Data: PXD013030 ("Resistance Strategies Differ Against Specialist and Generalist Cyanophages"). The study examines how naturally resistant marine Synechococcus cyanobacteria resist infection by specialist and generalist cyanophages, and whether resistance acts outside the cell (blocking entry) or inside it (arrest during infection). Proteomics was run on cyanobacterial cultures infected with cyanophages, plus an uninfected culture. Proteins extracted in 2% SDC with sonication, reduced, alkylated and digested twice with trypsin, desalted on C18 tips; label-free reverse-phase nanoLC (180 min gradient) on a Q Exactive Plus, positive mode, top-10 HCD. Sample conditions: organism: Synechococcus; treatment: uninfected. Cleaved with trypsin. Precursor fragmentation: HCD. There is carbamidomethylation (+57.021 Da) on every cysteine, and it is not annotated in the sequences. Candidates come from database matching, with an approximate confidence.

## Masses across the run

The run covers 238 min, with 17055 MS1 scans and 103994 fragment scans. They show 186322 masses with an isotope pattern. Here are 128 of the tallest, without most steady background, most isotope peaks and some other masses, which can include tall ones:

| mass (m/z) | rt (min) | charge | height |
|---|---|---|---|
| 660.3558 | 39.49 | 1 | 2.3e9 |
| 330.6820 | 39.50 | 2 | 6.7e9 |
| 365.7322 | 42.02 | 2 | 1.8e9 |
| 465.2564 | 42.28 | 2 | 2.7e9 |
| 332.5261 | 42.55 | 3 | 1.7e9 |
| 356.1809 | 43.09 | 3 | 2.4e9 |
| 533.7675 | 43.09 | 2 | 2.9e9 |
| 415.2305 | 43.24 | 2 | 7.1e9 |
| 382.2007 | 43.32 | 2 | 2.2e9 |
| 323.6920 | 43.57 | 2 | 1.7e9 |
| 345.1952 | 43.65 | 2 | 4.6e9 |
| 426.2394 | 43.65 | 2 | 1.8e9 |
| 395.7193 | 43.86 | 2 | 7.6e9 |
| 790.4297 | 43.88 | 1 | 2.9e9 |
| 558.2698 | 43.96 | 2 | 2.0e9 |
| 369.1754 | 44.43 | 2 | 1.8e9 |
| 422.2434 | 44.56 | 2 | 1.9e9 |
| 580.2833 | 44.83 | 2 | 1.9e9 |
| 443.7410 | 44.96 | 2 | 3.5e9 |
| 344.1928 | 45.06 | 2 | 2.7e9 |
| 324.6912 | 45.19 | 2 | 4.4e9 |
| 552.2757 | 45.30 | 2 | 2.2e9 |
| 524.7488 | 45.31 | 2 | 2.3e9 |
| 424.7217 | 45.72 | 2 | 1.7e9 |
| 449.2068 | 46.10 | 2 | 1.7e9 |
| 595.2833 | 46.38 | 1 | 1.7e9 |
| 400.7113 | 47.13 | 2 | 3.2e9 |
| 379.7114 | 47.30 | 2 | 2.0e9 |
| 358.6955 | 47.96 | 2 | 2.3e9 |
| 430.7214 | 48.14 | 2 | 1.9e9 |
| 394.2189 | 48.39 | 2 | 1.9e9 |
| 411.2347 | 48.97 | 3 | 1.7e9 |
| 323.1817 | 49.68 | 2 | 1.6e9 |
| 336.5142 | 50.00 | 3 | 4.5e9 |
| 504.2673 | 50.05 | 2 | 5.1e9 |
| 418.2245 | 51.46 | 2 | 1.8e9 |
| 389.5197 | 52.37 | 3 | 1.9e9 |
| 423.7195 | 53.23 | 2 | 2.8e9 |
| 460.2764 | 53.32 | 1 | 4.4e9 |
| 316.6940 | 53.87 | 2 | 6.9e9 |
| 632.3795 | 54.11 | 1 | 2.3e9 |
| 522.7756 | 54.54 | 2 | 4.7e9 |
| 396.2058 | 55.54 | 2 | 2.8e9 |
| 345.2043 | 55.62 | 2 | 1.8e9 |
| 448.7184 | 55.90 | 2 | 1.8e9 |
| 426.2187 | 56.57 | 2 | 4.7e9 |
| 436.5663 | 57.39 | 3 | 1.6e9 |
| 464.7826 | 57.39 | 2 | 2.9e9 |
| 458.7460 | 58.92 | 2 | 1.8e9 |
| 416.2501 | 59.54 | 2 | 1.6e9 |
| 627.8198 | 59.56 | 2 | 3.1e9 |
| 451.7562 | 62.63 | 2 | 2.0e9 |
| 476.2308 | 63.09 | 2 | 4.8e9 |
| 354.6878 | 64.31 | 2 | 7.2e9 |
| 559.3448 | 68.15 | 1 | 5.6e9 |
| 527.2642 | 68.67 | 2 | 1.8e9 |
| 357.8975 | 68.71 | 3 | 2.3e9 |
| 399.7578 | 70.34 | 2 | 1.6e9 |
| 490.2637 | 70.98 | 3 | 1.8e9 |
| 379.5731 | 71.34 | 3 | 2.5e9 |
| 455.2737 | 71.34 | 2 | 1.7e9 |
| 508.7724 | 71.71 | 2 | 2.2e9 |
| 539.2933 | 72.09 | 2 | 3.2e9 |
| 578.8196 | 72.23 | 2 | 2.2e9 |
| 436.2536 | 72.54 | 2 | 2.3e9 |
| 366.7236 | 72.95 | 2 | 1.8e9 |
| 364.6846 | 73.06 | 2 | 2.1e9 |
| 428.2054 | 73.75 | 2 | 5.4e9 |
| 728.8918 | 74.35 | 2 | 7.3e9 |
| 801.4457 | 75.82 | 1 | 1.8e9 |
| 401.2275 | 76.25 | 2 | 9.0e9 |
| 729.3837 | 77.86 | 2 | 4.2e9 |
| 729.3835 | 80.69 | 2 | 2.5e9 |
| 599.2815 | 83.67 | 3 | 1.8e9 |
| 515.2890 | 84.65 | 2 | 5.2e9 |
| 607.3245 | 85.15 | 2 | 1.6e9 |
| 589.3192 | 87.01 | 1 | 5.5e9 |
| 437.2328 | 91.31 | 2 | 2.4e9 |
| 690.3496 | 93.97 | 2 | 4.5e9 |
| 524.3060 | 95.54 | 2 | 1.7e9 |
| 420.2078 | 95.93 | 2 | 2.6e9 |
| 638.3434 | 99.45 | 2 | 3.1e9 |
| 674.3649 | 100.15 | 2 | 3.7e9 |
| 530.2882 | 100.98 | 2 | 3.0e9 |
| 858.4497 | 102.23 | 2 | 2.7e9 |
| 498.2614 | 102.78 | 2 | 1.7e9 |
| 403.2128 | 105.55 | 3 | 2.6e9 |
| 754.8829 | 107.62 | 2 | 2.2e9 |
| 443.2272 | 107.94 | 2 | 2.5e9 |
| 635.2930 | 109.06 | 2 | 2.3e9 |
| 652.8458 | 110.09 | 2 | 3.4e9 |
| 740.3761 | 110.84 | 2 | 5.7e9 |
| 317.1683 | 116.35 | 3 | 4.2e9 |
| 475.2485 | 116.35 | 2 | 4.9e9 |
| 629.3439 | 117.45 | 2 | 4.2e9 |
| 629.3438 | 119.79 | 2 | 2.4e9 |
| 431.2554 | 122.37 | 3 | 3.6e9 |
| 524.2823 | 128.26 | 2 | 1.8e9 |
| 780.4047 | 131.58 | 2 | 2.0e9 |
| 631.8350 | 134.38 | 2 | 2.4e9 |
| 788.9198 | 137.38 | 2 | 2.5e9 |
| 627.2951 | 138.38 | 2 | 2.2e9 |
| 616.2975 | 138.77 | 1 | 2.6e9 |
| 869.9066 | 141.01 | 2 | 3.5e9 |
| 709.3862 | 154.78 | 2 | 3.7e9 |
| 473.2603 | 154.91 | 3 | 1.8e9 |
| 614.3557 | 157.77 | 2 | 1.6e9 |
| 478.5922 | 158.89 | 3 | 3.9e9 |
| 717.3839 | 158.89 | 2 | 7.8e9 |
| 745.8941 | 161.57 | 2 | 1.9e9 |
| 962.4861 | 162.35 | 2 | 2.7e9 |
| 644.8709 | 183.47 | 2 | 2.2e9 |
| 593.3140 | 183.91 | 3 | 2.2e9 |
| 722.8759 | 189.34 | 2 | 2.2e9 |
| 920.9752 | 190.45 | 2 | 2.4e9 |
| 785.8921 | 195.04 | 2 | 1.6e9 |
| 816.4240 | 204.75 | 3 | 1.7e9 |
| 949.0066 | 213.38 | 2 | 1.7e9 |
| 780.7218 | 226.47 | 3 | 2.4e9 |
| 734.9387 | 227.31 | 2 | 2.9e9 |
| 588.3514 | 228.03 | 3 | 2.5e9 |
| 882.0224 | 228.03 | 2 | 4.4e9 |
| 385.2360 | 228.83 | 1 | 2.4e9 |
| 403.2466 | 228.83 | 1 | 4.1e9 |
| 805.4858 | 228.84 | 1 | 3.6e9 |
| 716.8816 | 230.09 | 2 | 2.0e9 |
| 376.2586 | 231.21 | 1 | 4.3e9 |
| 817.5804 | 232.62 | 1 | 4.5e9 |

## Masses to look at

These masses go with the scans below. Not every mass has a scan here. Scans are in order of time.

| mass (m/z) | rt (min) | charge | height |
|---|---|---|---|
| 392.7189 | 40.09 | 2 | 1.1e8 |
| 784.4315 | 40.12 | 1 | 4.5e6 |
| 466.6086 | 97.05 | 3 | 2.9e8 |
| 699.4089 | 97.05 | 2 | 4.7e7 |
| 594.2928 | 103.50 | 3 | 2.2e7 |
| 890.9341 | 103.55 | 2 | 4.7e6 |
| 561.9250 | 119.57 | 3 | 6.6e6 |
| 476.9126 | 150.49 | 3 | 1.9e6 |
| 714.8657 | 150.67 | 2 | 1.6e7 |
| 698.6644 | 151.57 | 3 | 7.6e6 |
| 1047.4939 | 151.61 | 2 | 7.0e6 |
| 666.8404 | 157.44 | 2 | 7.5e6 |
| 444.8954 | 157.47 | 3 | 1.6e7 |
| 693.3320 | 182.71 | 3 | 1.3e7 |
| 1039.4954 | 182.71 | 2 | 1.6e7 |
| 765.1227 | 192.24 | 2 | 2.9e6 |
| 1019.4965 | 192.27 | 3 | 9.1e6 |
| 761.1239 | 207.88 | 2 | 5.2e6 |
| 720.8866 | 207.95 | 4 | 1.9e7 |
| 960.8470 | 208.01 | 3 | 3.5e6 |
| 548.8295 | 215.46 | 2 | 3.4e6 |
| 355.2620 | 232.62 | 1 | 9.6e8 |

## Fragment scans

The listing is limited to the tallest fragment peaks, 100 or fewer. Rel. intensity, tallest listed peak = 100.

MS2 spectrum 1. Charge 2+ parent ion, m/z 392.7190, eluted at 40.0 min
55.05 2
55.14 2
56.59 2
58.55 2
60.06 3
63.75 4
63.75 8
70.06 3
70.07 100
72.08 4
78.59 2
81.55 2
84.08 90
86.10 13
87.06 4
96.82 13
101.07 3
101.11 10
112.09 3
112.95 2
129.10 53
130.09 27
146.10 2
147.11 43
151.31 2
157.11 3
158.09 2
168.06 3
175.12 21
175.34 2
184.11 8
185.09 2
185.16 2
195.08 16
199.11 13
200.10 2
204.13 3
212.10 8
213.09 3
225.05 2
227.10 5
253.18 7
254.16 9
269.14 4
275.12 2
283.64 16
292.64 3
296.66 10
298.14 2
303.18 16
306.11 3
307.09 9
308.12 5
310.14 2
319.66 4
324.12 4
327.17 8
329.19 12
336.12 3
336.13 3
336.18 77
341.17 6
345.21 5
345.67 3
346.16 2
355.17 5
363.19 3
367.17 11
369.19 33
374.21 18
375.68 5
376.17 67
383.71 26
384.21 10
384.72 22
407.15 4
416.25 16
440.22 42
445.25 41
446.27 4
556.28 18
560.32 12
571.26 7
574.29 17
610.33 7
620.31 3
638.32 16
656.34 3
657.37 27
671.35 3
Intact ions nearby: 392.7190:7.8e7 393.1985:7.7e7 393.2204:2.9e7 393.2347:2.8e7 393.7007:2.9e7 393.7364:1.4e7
Assignment: RPDAPTK (confidence 98%)
Peaks accounted for:
imm P: 70.07
imm K-NH3: 84.08
imm K: 101.11
imm R-NH3: 112.09
y1-H2O: 129.10
y1-NH3: 130.09
y1: 147.11
b4-NH3++: 212.10
b2: 254.16
b5++: 269.14
b6++: 319.66
y3: 345.21
b3: 369.19
precursor-H2O++: 383.71
precursor-NH3++: 384.21
y4: 416.25
b4: 440.22
a6: 610.33
b6-H2O: 620.31
b6: 638.32

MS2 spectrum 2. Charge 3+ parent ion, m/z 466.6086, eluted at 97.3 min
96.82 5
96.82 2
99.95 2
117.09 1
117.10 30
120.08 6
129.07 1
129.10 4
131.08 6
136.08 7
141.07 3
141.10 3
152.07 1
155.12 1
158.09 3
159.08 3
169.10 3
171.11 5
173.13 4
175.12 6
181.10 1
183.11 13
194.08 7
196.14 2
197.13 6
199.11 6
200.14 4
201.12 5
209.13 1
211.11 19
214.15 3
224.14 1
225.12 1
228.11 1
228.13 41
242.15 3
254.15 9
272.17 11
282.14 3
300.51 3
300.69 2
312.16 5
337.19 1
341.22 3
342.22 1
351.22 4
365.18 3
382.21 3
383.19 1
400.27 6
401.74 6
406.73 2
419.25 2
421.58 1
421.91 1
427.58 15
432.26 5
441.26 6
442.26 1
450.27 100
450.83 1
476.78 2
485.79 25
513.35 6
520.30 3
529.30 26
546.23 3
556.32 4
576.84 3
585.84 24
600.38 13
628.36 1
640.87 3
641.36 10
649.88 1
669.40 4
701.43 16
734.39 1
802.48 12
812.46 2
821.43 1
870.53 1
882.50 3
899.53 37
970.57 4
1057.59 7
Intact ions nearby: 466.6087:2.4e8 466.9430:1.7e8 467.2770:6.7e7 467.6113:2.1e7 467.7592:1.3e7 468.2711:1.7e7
Assignment: VQLSAPTTSLKPR (confidence 99%)
Peaks accounted for:
internal-SA-CO: 131.08
internal-SA-H2O: 141.07
internal-AP-CO: 141.10
y1-NH3: 158.09
internal-SA: 159.08
internal-AP: 169.10
internal-PT-CO: 171.11
internal-LS-CO: 173.13
y1: 175.12
internal-PT-H2O: 181.10
internal-LS-H2O: 183.11
internal-PT: 199.11
a2: 200.14
internal-LS: 201.12
b2-NH3: 211.11
internal-QL-CO: 214.15
b2: 228.13
internal-QL: 242.15
y2: 272.17
y5++: 300.69
b3: 341.22
y6-H2O++: 342.22
y6++: 351.22
y3: 400.27
y7++: 401.74
y8-H2O++: 441.26
y8++: 450.27
y9-H2O++: 476.78
y9++: 485.79
y4: 513.35
y10-H2O++: 520.30
y10++: 529.30
y11-H2O++: 576.84
y11++: 585.84
y5: 600.38
internal-PTTSLK: 628.36
y12-H2O++: 640.87
y12-NH3++: 641.36
y12++: 649.88
y6: 701.43
y7: 802.48
y8-NH3: 882.50
y8: 899.53
y9: 970.57
y10: 1057.59

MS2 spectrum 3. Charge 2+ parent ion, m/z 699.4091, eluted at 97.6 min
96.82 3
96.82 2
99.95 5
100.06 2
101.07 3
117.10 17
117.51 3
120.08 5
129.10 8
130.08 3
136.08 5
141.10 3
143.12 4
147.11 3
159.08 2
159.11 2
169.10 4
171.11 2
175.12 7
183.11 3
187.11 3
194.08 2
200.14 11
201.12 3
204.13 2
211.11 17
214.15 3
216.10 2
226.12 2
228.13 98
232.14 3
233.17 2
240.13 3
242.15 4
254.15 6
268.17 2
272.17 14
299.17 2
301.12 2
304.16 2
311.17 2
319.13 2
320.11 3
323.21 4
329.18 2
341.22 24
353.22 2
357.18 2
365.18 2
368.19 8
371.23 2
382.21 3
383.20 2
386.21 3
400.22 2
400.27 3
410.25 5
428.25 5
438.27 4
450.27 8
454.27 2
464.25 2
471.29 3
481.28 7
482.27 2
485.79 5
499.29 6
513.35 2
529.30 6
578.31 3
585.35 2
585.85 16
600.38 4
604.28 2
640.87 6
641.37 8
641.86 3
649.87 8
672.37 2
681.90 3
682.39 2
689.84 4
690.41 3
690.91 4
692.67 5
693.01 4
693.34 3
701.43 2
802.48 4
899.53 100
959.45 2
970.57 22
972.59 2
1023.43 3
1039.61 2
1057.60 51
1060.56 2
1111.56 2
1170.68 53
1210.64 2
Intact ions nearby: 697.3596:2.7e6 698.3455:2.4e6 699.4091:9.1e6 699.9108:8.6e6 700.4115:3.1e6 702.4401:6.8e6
The same neutral mass as scan 2, in a different charge state and at about the same time. The peaks in common include scan 2's y8, y8++, y9, y9++, y10, y10++, y11++ and y12++.
Assignment: VQLSAPTTSLKPR (confidence 99%)
Peaks accounted for:
imm Q: 101.07
internal-AP-CO: 141.10
internal-SA: 159.08
internal-AP: 169.10
y1: 175.12
internal-LS-H2O: 183.11
a2: 200.14
internal-LS: 201.12
b2-NH3: 211.11
internal-QL-CO: 214.15
b2: 228.13
internal-QL: 242.15
y2: 272.17
internal-QLS-H2O: 311.17
b3-H2O: 323.21
internal-QLS: 329.18
b3: 341.22
internal-SAPT: 357.18
internal-QLSA: 400.22
y3: 400.27
b4: 428.25
y8++: 450.27
a5: 471.29
b5-H2O: 481.28
y9++: 485.79
b5: 499.29
y4: 513.35
y10++: 529.30
y11++: 585.85
y5: 600.38
y12-H2O++: 640.87
y12-NH3++: 641.37
y12++: 649.87
precursor-H2O++: 690.41
precursor-H2O++ iso1: 690.91
y6: 701.43
y7: 802.48
y8: 899.53
y9: 970.57
y10: 1057.60
y11: 1170.68

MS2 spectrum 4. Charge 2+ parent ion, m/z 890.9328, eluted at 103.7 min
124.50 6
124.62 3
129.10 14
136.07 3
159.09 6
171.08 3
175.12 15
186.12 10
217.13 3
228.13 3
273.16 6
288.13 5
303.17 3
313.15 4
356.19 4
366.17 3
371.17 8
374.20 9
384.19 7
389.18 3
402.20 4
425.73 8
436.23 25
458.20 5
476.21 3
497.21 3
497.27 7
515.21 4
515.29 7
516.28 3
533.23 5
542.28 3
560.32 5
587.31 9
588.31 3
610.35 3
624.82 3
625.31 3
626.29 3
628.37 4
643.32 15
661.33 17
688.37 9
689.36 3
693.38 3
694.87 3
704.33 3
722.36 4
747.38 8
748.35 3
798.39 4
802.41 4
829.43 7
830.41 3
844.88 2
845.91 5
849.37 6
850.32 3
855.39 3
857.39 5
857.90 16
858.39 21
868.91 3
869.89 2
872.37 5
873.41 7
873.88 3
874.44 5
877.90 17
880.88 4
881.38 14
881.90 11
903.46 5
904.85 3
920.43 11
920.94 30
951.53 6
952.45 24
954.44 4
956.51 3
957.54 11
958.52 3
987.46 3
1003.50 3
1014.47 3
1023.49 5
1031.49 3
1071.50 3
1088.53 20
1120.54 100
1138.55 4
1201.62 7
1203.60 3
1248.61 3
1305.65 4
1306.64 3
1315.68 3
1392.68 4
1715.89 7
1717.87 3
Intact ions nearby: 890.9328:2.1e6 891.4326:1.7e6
Assignment: WTTSGKPAPPDYYAAR (confidence 99%)
Peaks accounted for:
imm Y: 136.07
imm W: 159.09
y1: 175.12
internal-SGK: 273.16
b2: 288.13
b3-H2O: 371.17
internal-TSGK: 374.20
b3: 389.18
b4-H2O: 458.20
b4: 476.21
b5: 533.23
y11++: 624.82
y5-NH3: 626.29
y5: 643.32
b6: 661.33
y14++: 747.38
b8: 829.43
y7: 855.39
y8: 952.45
y9: 1023.49
y10: 1120.54
b11: 1138.55
y12: 1305.65
y13: 1392.68

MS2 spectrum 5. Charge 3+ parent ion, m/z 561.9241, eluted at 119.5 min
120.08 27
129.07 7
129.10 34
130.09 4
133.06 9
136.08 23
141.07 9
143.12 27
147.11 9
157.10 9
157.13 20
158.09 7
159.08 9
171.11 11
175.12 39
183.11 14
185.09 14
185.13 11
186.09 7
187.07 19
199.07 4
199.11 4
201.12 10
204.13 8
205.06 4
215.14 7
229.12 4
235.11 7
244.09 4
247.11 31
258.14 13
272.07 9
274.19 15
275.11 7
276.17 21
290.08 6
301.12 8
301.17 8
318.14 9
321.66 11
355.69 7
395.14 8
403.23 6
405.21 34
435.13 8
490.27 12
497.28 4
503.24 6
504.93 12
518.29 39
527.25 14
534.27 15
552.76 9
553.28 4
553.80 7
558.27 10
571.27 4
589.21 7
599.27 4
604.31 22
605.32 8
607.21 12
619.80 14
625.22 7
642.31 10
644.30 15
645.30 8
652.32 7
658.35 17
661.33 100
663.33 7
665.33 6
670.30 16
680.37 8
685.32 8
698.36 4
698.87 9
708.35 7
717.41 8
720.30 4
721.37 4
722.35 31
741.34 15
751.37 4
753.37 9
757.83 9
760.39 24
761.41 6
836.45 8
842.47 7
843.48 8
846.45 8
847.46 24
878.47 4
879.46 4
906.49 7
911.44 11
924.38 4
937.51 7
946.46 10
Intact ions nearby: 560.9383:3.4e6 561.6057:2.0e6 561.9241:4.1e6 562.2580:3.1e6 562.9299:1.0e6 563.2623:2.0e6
Assignment: ECYATLGEVGNSEVR (confidence 99%)
Peaks accounted for:
imm Y: 136.08
y1-NH3: 158.09
y1: 175.12
b2-H2O: 272.07
y2: 274.19
b2: 290.08
internal-CYA: 395.14
y3: 403.23
b3-H2O: 435.13
y4: 490.27
y5: 604.31
b5-H2O: 607.21
b5: 625.22
y6-NH3: 644.30
y6: 661.33
b6-H2O: 720.30
y7: 760.39
b8: 924.38
y9: 946.46

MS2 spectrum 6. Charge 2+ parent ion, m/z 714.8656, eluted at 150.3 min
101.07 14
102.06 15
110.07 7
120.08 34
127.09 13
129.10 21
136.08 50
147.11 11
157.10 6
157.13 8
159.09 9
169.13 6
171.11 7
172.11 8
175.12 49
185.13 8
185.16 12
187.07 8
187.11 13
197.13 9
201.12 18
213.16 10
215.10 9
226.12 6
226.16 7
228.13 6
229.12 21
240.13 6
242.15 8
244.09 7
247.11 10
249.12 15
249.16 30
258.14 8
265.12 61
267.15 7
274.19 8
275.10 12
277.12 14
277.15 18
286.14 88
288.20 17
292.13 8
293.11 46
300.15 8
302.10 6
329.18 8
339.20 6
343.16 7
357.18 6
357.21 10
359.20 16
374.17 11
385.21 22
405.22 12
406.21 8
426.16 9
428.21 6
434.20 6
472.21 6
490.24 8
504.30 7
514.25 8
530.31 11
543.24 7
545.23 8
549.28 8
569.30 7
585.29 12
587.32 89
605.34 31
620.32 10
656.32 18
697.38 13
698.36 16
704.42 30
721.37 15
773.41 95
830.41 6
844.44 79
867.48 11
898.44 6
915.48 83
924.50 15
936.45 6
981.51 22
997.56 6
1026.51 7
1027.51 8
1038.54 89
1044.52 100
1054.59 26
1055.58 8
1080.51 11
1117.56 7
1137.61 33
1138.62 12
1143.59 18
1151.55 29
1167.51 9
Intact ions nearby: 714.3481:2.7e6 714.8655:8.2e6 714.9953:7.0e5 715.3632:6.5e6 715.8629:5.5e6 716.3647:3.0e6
Assignment: GDIVEAAWGNQIR (confidence 99%)
Peaks accounted for:
imm Q: 101.07
imm E: 102.06
imm W: 159.09
y1: 175.12
a3: 258.14
b3: 286.14
y2: 288.20
internal-VEA: 300.15
a4: 357.21
b4: 385.21
b5: 514.25
y4: 530.31
b6: 585.29
y5: 587.32
b7: 656.32
y6: 773.41
y7: 844.44
y8: 915.48
y9-H2O: 1026.51
y9-H2O iso1: 1027.51
y9: 1044.52
y10: 1143.59

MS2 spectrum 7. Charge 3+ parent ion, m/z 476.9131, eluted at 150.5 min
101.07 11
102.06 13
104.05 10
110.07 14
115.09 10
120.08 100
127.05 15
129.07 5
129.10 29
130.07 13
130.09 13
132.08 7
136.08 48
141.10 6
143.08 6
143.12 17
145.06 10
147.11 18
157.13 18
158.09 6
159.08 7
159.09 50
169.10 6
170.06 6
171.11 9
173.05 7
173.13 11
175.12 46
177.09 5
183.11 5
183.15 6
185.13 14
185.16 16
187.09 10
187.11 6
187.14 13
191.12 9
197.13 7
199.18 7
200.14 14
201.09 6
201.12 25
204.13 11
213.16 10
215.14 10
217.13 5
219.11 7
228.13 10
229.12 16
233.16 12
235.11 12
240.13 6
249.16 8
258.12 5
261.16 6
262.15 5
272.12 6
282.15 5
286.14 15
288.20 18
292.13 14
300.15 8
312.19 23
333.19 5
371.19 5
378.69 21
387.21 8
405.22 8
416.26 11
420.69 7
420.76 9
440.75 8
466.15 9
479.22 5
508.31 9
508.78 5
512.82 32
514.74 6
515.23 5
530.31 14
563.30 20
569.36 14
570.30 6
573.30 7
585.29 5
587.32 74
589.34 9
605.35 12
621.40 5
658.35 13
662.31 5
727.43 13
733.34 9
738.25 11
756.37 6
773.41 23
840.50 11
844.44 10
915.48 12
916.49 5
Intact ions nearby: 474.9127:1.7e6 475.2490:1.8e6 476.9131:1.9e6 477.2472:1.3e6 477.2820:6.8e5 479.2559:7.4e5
Same neutral mass as scan 6, in a different charge state and at about the same time. Shared peaks include scan 6's b6, y1, y2, y4, y5, y6, y7 and y8.
Assignment: GDIVEAAWGNQIR (confidence 99%)
Peaks accounted for:
imm Q: 101.07
imm E: 102.06
a2: 145.06
y1-NH3: 158.09
imm W: 159.09
b2: 173.05
y1: 175.12
internal-EAA: 272.12
b3: 286.14
y2: 288.20
internal-VEA: 300.15
y6-NH3++: 378.69
y6++: 387.21
y3: 416.26
y4: 530.31
y10-H2O++: 563.30
y5-NH3: 570.30
b6: 585.29
y5: 587.32
y6-NH3: 756.37
y6: 773.41
y7: 844.44
y8: 915.48

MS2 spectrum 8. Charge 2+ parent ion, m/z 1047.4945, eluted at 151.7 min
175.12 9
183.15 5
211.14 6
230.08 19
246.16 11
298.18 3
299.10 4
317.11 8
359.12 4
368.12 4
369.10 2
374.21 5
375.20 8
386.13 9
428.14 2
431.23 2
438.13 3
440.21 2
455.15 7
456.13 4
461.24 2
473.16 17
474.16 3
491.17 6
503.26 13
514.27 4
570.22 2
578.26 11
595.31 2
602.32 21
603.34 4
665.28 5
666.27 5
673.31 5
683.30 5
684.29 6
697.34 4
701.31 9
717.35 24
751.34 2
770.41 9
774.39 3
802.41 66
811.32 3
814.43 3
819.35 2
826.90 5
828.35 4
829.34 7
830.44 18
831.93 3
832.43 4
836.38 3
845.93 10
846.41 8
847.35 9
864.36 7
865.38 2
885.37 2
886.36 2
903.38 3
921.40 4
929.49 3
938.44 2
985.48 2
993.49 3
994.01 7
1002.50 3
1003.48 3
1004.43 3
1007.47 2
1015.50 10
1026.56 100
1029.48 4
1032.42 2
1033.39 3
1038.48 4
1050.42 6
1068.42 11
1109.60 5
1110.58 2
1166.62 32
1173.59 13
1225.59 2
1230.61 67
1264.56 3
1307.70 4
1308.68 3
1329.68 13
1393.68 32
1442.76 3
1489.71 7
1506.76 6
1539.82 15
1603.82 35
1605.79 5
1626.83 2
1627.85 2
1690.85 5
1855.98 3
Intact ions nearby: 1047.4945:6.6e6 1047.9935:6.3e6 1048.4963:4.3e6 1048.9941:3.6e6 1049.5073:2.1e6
Assignment: NDSSSPLYGM[Oxidation]PVLDVQEAR (confidence 99%)
Peaks accounted for:
y1: 175.12
internal-PL-CO: 183.15
internal-PL: 211.14
b2: 230.08
y2: 246.16
internal-SPL: 298.18
b3-H2O: 299.10
b3: 317.11
internal-PLY: 374.21
y3: 375.20
b4-H2O: 386.13
internal-PLYG: 431.23
internal-SPLY: 461.24
b5-H2O: 473.16
b5: 491.17
y4: 503.26
b6-H2O: 570.22
internal-PLYGM[Oxidation]: 578.26
y5: 602.32
a7: 673.31
b7-H2O: 683.30
b7-NH3: 684.29
y12++: 697.34
b7: 701.31
y6: 717.35
y14-CH4SO++: 770.41
y14++: 802.41
y7: 830.44
y15++: 845.93
b8-NH3: 847.35
b9-H2O: 903.38
b9: 921.40
b10-CH4SO: 1004.43
precursor-CH4SO++: 1015.50
y9: 1026.56
precursor-H2O++: 1038.48
b10-H2O: 1050.42
b10: 1068.42
y10-CH4SO: 1109.60
y11-CH4SO: 1166.62
y10: 1173.59
y11: 1230.61
y12-CH4SO: 1329.68
y12: 1393.68
y13-CH4SO: 1442.76
y13: 1506.76
y14-CH4SO: 1539.82
y14: 1603.82
y15: 1690.85

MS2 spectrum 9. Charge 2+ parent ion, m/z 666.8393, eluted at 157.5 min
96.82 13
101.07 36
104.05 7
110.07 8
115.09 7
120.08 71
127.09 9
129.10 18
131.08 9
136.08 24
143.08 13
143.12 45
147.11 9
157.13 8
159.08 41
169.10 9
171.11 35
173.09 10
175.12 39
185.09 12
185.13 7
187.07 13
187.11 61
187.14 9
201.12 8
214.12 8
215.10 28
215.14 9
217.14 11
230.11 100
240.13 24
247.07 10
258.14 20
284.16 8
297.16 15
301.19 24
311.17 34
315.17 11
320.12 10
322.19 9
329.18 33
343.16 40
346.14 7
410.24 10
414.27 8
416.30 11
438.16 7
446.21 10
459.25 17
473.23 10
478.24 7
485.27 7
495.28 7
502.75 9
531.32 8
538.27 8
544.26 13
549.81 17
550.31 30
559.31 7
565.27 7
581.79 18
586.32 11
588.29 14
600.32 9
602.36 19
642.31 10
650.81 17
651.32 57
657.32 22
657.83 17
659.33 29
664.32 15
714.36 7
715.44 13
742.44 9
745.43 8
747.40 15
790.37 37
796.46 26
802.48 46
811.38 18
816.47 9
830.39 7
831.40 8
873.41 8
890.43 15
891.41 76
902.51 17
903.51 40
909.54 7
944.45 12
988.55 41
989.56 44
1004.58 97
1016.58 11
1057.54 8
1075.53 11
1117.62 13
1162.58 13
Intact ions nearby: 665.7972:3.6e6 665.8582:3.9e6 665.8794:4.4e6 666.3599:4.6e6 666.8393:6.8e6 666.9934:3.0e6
Assignment: GLSALTMAEHFR (confidence 99%)
Peaks accounted for:
imm M: 104.05
imm H: 110.07
imm F: 120.08
a2: 143.12
b2: 171.11
y1: 175.12
b3-H2O: 240.13
b3: 258.14
a4: 301.19
b4-H2O: 311.17
y2: 322.19
b4: 329.18
y7++: 446.21
y3: 459.25
y8++: 502.75
y9++: 538.27
y10++: 581.79
y4: 588.29
y5-NH3: 642.31
precursor-H2O++: 657.83
y5: 659.33
y6: 790.37
y7-H2O: 873.41
y7: 891.41
y9-H2O: 1057.54
y9: 1075.53
y10: 1162.58

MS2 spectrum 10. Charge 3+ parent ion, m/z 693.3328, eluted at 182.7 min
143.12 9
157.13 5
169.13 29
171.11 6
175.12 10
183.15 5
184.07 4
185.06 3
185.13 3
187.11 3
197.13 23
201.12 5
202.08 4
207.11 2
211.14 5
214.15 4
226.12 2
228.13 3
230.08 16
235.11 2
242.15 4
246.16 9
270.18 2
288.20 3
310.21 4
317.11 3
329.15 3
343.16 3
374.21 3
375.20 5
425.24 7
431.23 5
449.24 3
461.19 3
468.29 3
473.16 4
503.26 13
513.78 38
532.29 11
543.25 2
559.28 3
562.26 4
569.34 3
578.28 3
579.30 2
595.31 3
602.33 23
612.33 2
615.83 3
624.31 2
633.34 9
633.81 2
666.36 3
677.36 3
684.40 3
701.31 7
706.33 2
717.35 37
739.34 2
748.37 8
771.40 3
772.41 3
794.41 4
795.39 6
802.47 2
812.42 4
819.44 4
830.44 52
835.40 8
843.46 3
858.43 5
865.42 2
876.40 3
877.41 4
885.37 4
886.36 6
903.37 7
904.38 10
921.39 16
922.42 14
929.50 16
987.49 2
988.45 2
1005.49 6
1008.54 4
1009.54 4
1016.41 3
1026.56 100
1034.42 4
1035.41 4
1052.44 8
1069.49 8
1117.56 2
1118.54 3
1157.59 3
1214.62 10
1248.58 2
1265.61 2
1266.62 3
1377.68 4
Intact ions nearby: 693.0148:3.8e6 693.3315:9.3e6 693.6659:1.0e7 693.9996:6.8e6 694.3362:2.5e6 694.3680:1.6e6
Against scan 8, the neutral mass is about 16.00 Da lighter. The peaks in common include that scan's y1, y2, y3, y4, y5, y6, y7 and y9. Moved by the same mass, divided by the ion's charge: scan 8's b10 to 1052.44, y10 to 1157.59, y11 to 1214.62, y12 to 1377.68, y14++ to 794.41.
Assignment: NDSSSPLYGMPVLDVQEAR (confidence 99%)
Peaks accounted for:
internal-PV-CO: 169.13
y1: 175.12
internal-PL-CO: 183.15
internal-PV: 197.13
a2: 202.08
internal-PL: 211.14
internal-VQ: 228.13
b2: 230.08
y2: 246.16
internal-PVL: 310.21
b3: 317.11
internal-QEA: 329.15
internal-DVQ: 343.16
internal-PLY: 374.21
y3: 375.20
internal-PVLD: 425.24
internal-PLYG: 431.23
b5-H2O: 473.16
y4: 503.26
y9++: 513.78
y10++: 579.30
y5: 602.33
b7: 701.31
y6: 717.35
y14++: 794.41
y7: 830.44
b9: 921.39
y8: 929.50
y9-H2O: 1008.54
y9-NH3: 1009.54
y9: 1026.56
b10-H2O: 1034.42
b10-NH3: 1035.41
b10: 1052.44
y10: 1157.59
y11: 1214.62
y12: 1377.68

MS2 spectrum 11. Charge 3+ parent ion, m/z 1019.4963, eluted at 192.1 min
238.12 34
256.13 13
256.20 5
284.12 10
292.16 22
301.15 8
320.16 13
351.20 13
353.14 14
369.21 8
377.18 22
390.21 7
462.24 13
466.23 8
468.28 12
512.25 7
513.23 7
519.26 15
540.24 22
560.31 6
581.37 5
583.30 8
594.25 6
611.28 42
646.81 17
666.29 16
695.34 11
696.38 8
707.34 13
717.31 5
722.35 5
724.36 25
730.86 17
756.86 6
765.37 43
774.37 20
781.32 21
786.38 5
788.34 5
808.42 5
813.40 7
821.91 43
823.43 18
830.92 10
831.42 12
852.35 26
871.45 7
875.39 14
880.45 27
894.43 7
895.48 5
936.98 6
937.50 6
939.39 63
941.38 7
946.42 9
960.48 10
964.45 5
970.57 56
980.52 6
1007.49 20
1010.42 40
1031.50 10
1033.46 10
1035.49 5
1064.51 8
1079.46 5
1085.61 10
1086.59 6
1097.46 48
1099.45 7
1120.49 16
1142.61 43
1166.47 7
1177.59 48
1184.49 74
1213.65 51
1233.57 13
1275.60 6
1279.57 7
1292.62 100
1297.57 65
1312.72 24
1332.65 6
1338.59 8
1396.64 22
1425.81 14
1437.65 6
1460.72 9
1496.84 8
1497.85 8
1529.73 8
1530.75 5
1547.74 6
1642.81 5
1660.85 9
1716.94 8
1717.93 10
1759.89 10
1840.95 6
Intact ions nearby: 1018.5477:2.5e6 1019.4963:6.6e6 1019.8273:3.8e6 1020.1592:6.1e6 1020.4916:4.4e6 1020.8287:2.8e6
Assignment: SAVANAEHNLGLDPASLVISSASADM[Oxidation]GPSMK (confidence 99%)
Peaks accounted for:
internal-PAS-H2O: 238.12
internal-PAS: 256.13
internal-DPA: 284.12
internal-PASL: 369.21
y4: 462.24
internal-PASLV: 468.28
y5: 519.26
internal-PASLVI: 581.37
b13++: 646.81
y6: 666.29
b14++: 695.34
b15-NH3++: 722.35
b15++: 730.86
b16-H2O++: 765.37
b16++: 774.37
y7: 781.32
b17-H2O++: 821.91
b17++: 830.92
b17++ iso1: 831.42
y8: 852.35
b18-H2O++: 871.45
y9-CH4SO: 875.39
b18++: 880.45
y9: 939.39
y10-CH4SO: 946.42
b20++: 980.52
b10: 1007.49
y10: 1010.42
y11-CH4SO: 1033.46
b11: 1064.51
y11-H2O: 1079.46
y11: 1097.46
y12-CH4SO: 1120.49
y12-H2O: 1166.47
b12: 1177.59
y12: 1184.49
y13-CH4SO: 1233.57
b13-NH3: 1275.60
y13-H2O: 1279.57
b13: 1292.62
y13: 1297.57
y14-CH4SO: 1332.65
y14: 1396.64
b15: 1460.72
b16-H2O: 1529.73
b16: 1547.74
b17-H2O: 1642.81
b18: 1759.89

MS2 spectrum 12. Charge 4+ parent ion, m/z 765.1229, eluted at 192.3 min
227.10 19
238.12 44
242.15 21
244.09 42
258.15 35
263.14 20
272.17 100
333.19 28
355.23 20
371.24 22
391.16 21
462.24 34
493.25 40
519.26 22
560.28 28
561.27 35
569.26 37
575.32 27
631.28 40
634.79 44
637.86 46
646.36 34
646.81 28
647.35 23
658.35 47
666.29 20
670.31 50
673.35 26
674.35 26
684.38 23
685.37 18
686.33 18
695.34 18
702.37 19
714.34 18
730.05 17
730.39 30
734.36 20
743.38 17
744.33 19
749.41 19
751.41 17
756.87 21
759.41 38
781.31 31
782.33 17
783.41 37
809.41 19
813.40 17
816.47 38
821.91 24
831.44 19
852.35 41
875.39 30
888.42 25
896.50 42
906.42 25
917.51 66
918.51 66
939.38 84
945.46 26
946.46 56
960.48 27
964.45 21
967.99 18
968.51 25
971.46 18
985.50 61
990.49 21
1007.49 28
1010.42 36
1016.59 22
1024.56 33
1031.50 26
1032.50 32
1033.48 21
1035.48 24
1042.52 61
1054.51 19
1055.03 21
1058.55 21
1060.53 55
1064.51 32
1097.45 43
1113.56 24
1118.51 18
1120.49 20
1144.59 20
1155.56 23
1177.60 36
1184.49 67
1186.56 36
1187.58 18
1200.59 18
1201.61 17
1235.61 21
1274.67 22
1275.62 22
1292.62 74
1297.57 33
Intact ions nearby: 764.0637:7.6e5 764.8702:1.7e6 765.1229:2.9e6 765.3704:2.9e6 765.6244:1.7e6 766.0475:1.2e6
Assignment: SAVANAEHNLGLDPASLVISSASADM[Oxidation]GPSMK isolated at M+1 (confidence 95%)
Peaks accounted for:
internal-AVA: 242.15
b3: 258.15
y7++: 391.16
y4: 462.24
y5: 519.26
b13++: 646.81
y6: 666.29
b14-H2O++: 686.33
b14++: 695.34
y7: 781.31
b17-H2O++: 821.91
y8: 852.35
y9-CH4SO: 875.39
y9: 939.38
y30+++: 990.49
b10: 1007.49
y10: 1010.42
b11: 1064.51
y11: 1097.45
y12-CH4SO: 1120.49
b12: 1177.60
y12: 1184.49
b25-NH3++: 1187.58
b13-NH3: 1275.62
b13: 1292.62
y13: 1297.57

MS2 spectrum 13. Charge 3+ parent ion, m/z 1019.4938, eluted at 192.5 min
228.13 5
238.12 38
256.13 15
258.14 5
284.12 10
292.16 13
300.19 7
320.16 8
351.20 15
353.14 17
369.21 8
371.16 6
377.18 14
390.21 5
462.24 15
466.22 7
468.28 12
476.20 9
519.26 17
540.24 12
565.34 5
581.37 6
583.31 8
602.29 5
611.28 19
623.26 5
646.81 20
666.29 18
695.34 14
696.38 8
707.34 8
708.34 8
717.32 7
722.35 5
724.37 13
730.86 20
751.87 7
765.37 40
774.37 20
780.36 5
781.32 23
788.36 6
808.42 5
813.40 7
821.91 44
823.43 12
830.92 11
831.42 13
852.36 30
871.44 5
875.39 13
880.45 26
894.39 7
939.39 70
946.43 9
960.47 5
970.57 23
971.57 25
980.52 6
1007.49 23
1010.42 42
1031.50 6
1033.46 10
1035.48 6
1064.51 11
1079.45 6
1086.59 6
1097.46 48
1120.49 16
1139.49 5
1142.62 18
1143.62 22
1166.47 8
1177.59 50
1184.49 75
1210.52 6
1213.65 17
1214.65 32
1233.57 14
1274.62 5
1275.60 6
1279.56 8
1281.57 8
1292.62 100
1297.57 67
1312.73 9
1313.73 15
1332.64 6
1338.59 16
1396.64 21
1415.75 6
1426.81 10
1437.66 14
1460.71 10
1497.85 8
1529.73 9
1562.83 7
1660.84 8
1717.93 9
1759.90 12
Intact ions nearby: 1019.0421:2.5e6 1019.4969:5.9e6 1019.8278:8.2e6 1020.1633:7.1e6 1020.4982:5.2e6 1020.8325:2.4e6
Same precursor as scan 11 and at about the same time. Recurring here: scan 11's y7, y8, y9, y10, y11, y12, y13 and y14.
Assignment: SAVANAEHNLGLDPASLVISSASADM[Oxidation]GPSMK (confidence 99%)
Peaks accounted for:
internal-NL: 228.13
internal-PAS-H2O: 238.12
internal-PAS: 256.13
b3: 258.14
internal-DPA: 284.12
internal-SLV: 300.19
internal-PASL: 369.21
internal-DPAS: 371.16
y4: 462.24
internal-PASLV: 468.28
y5: 519.26
internal-PASLVI: 581.37
b13++: 646.81
y6: 666.29
b14++: 695.34
b15-NH3++: 722.35
b15++: 730.86
b16-H2O++: 765.37
b16++: 774.37
b8: 780.36
y7: 781.32
y8-CH4SO: 788.36
b17-H2O++: 821.91
b17++: 830.92
b17++ iso1: 831.42
y8: 852.36
b18-H2O++: 871.44
y9-CH4SO: 875.39
b18++: 880.45
y9: 939.39
y10-CH4SO: 946.43
b10: 1007.49
y10: 1010.42
y11-CH4SO: 1033.46
b11: 1064.51
y11-H2O: 1079.45
y11: 1097.46
y12-CH4SO: 1120.49
b12: 1177.59
y12: 1184.49
y13-CH4SO: 1233.57
b13-H2O: 1274.62
b13-NH3: 1275.60
y13-H2O: 1279.56
b13: 1292.62
y13: 1297.57
y14-CH4SO: 1332.64
y14: 1396.64
b15: 1460.71
b16-H2O: 1529.73
b18: 1759.90

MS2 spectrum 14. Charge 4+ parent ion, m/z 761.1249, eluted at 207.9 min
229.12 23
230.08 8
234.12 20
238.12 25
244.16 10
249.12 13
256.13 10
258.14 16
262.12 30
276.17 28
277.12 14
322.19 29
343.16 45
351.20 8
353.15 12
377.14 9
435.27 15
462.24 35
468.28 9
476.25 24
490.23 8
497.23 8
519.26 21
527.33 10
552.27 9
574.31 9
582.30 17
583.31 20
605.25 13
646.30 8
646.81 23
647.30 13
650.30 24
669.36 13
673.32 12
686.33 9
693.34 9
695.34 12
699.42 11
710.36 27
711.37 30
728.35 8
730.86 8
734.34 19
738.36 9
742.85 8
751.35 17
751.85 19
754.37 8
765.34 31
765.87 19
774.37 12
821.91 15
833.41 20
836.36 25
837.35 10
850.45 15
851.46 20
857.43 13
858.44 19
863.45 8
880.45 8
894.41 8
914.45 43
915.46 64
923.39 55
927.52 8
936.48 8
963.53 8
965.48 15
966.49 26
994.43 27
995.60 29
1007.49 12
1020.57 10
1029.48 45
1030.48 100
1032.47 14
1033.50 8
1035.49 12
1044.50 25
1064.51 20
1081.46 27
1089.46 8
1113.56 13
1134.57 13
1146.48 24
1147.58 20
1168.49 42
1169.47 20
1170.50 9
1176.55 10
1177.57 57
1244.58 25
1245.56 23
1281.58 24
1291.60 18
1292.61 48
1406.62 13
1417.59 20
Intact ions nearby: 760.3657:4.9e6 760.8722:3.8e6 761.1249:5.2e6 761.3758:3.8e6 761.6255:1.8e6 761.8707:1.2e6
Assignment: SAVANAEHNLGLDPASLVISSASADMGPSMK isolated at M+1 (confidence 99%)
Peaks accounted for:
internal-PAS-H2O: 238.12
internal-PAS: 256.13
b3: 258.14
y4: 462.24
b6-NH3: 497.23
y5: 519.26
b13++: 646.81
y6: 650.30
b14-H2O++: 686.33
b14++: 695.34
b15++: 730.86
y15-H2O++: 738.36
b16++: 774.37
b17-H2O++: 821.91
y8: 836.36
b18++: 880.45
b9: 894.41
y9: 923.39
y10: 994.43
b10: 1007.49
b11: 1064.51
y11: 1081.46
y12: 1168.49
y13: 1281.58
b13: 1292.61

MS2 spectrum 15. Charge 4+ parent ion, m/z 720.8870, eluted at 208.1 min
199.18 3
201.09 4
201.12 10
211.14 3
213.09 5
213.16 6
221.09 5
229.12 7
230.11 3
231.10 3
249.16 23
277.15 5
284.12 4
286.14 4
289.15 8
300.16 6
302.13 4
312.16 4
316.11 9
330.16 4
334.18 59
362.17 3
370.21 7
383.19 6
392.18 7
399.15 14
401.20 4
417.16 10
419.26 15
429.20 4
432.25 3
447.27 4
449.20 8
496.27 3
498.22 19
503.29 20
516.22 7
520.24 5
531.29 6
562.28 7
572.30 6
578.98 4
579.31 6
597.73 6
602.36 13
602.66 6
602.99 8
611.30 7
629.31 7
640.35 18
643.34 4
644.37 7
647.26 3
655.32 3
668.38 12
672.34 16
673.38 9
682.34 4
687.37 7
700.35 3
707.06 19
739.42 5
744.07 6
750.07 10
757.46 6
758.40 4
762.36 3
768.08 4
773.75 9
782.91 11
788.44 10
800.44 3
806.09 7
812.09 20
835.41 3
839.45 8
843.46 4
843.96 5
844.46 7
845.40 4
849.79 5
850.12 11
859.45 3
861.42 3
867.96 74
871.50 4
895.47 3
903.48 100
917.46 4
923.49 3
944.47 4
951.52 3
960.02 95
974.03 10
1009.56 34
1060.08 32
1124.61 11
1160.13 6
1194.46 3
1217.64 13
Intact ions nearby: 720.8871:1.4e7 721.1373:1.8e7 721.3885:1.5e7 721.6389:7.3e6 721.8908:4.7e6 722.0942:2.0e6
Assignment: LGYIDAETVIAGLNDRPELTHVAVTGR (confidence 99%)
Peaks accounted for:
internal-AE: 201.09
internal-TV: 201.12
internal-ET-H2O: 213.09
internal-VI: 213.16
internal-GY: 221.09
internal-ID: 229.12
internal-ET: 231.10
internal-YI-CO: 249.16
internal-YI: 277.15
internal-AET-H2O: 284.12
internal-IDA: 300.16
internal-AET: 302.13
internal-ETV-H2O: 312.16
internal-DAE: 316.11
internal-ETV: 330.16
b3: 334.18
y7++: 370.21
internal-YID: 392.18
internal-AETV: 401.20
internal-DAET: 417.16
internal-IDAE: 429.20
y4: 432.25
internal-GYID: 449.20
y5: 503.29
b5: 562.28
y16+++: 578.98
y16+++ iso1: 579.31
y6: 602.36
y17+++: 602.66
y17+++ iso1: 602.99
y18+++: 640.35
y12++: 668.38
y19+++: 673.38
y20+++: 707.06
y7: 739.42
y21+++: 750.07
b7: 762.36
y22+++: 773.75
y14++: 782.91
y23+++: 812.09
y15++: 839.45
b8-H2O: 845.40
y24+++: 849.79
b24+++: 850.12
y16-NH3++: 859.45
y16++: 867.96
y17++: 903.48
b9-H2O: 944.47
y18-NH3++: 951.52
y18++: 960.02
y19++: 1009.56
y20++: 1060.08
y21++: 1124.61
y22++: 1160.13
y23++: 1217.64

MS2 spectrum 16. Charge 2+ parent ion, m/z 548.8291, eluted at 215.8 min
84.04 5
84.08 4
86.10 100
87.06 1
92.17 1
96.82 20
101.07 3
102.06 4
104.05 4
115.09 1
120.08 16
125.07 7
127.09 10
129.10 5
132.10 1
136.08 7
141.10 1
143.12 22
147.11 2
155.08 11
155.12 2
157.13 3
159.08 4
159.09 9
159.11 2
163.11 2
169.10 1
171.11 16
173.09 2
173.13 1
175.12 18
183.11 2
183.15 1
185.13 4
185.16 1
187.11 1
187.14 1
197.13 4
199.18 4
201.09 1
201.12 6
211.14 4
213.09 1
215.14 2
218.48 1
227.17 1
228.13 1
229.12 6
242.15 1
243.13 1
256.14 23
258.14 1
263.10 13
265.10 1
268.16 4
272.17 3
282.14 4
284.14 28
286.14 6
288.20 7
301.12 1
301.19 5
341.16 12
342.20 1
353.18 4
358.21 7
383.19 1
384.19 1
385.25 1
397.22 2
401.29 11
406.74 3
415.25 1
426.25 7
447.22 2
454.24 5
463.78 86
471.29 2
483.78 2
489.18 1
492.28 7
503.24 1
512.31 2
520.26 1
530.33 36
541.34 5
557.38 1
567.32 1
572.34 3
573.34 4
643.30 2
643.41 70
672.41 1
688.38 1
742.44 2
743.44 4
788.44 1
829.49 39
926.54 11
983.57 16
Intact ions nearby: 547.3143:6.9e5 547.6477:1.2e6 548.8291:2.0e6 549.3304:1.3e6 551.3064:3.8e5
Assignment: LGPWLELLR (confidence 99%)
Peaks accounted for:
imm E-H2O: 84.04
imm L/I: 86.10
imm E: 102.06
internal-GP-CO: 127.09
a2: 143.12
internal-GP: 155.08
imm W: 159.09
b2: 171.11
y1: 175.12
internal-LL-CO: 199.18
internal-LE-CO: 215.14
internal-LL: 227.17
internal-LE: 243.13
internal-PW-CO: 256.14
b3: 268.16
internal-PW: 284.14
y2: 288.20
internal-GPW: 341.16
internal-PWL: 397.22
y3: 401.29
y6-NH3++: 406.74
y6++: 415.25
a4: 426.25
b4: 454.24
y7++: 463.78
y8++: 492.28
y4-H2O: 512.31
y4: 530.33
b5: 567.32
y5: 643.41
y6: 829.49
y7: 926.54
y8: 983.57

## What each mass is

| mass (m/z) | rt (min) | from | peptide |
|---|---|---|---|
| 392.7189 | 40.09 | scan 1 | RPDAPTK |
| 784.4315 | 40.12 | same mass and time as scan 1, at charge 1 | RPDAPTK |
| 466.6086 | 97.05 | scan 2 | VQLSAPTTSLKPR |
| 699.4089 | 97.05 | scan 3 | VQLSAPTTSLKPR |
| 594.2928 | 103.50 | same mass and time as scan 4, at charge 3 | WTTSGKPAPPDYYAAR |
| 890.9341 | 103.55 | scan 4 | WTTSGKPAPPDYYAAR |
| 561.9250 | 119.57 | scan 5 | ECYATLGEVGNSEVR |
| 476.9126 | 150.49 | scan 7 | GDIVEAAWGNQIR |
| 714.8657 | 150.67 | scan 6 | GDIVEAAWGNQIR |
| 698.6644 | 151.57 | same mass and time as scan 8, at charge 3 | NDSSSPLYGM[Oxidation]PVLDVQEAR |
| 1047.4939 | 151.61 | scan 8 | NDSSSPLYGM[Oxidation]PVLDVQEAR |
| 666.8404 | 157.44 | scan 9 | GLSALTMAEHFR |
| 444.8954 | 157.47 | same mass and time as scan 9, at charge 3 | GLSALTMAEHFR |
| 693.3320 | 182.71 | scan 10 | NDSSSPLYGMPVLDVQEAR |
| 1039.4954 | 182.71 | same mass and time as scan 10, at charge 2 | NDSSSPLYGMPVLDVQEAR |
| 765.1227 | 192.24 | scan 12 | SAVANAEHNLGLDPASLVISSASADM[Oxidation]GPSMK isolated at M+1 |
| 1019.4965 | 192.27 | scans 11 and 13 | SAVANAEHNLGLDPASLVISSASADM[Oxidation]GPSMK |
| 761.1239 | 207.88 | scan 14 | SAVANAEHNLGLDPASLVISSASADMGPSMK isolated at M+1 |
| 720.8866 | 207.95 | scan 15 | LGYIDAETVIAGLNDRPELTHVAVTGR |
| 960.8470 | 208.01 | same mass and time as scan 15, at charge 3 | LGYIDAETVIAGLNDRPELTHVAVTGR |
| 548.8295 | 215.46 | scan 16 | LGPWLELLR |
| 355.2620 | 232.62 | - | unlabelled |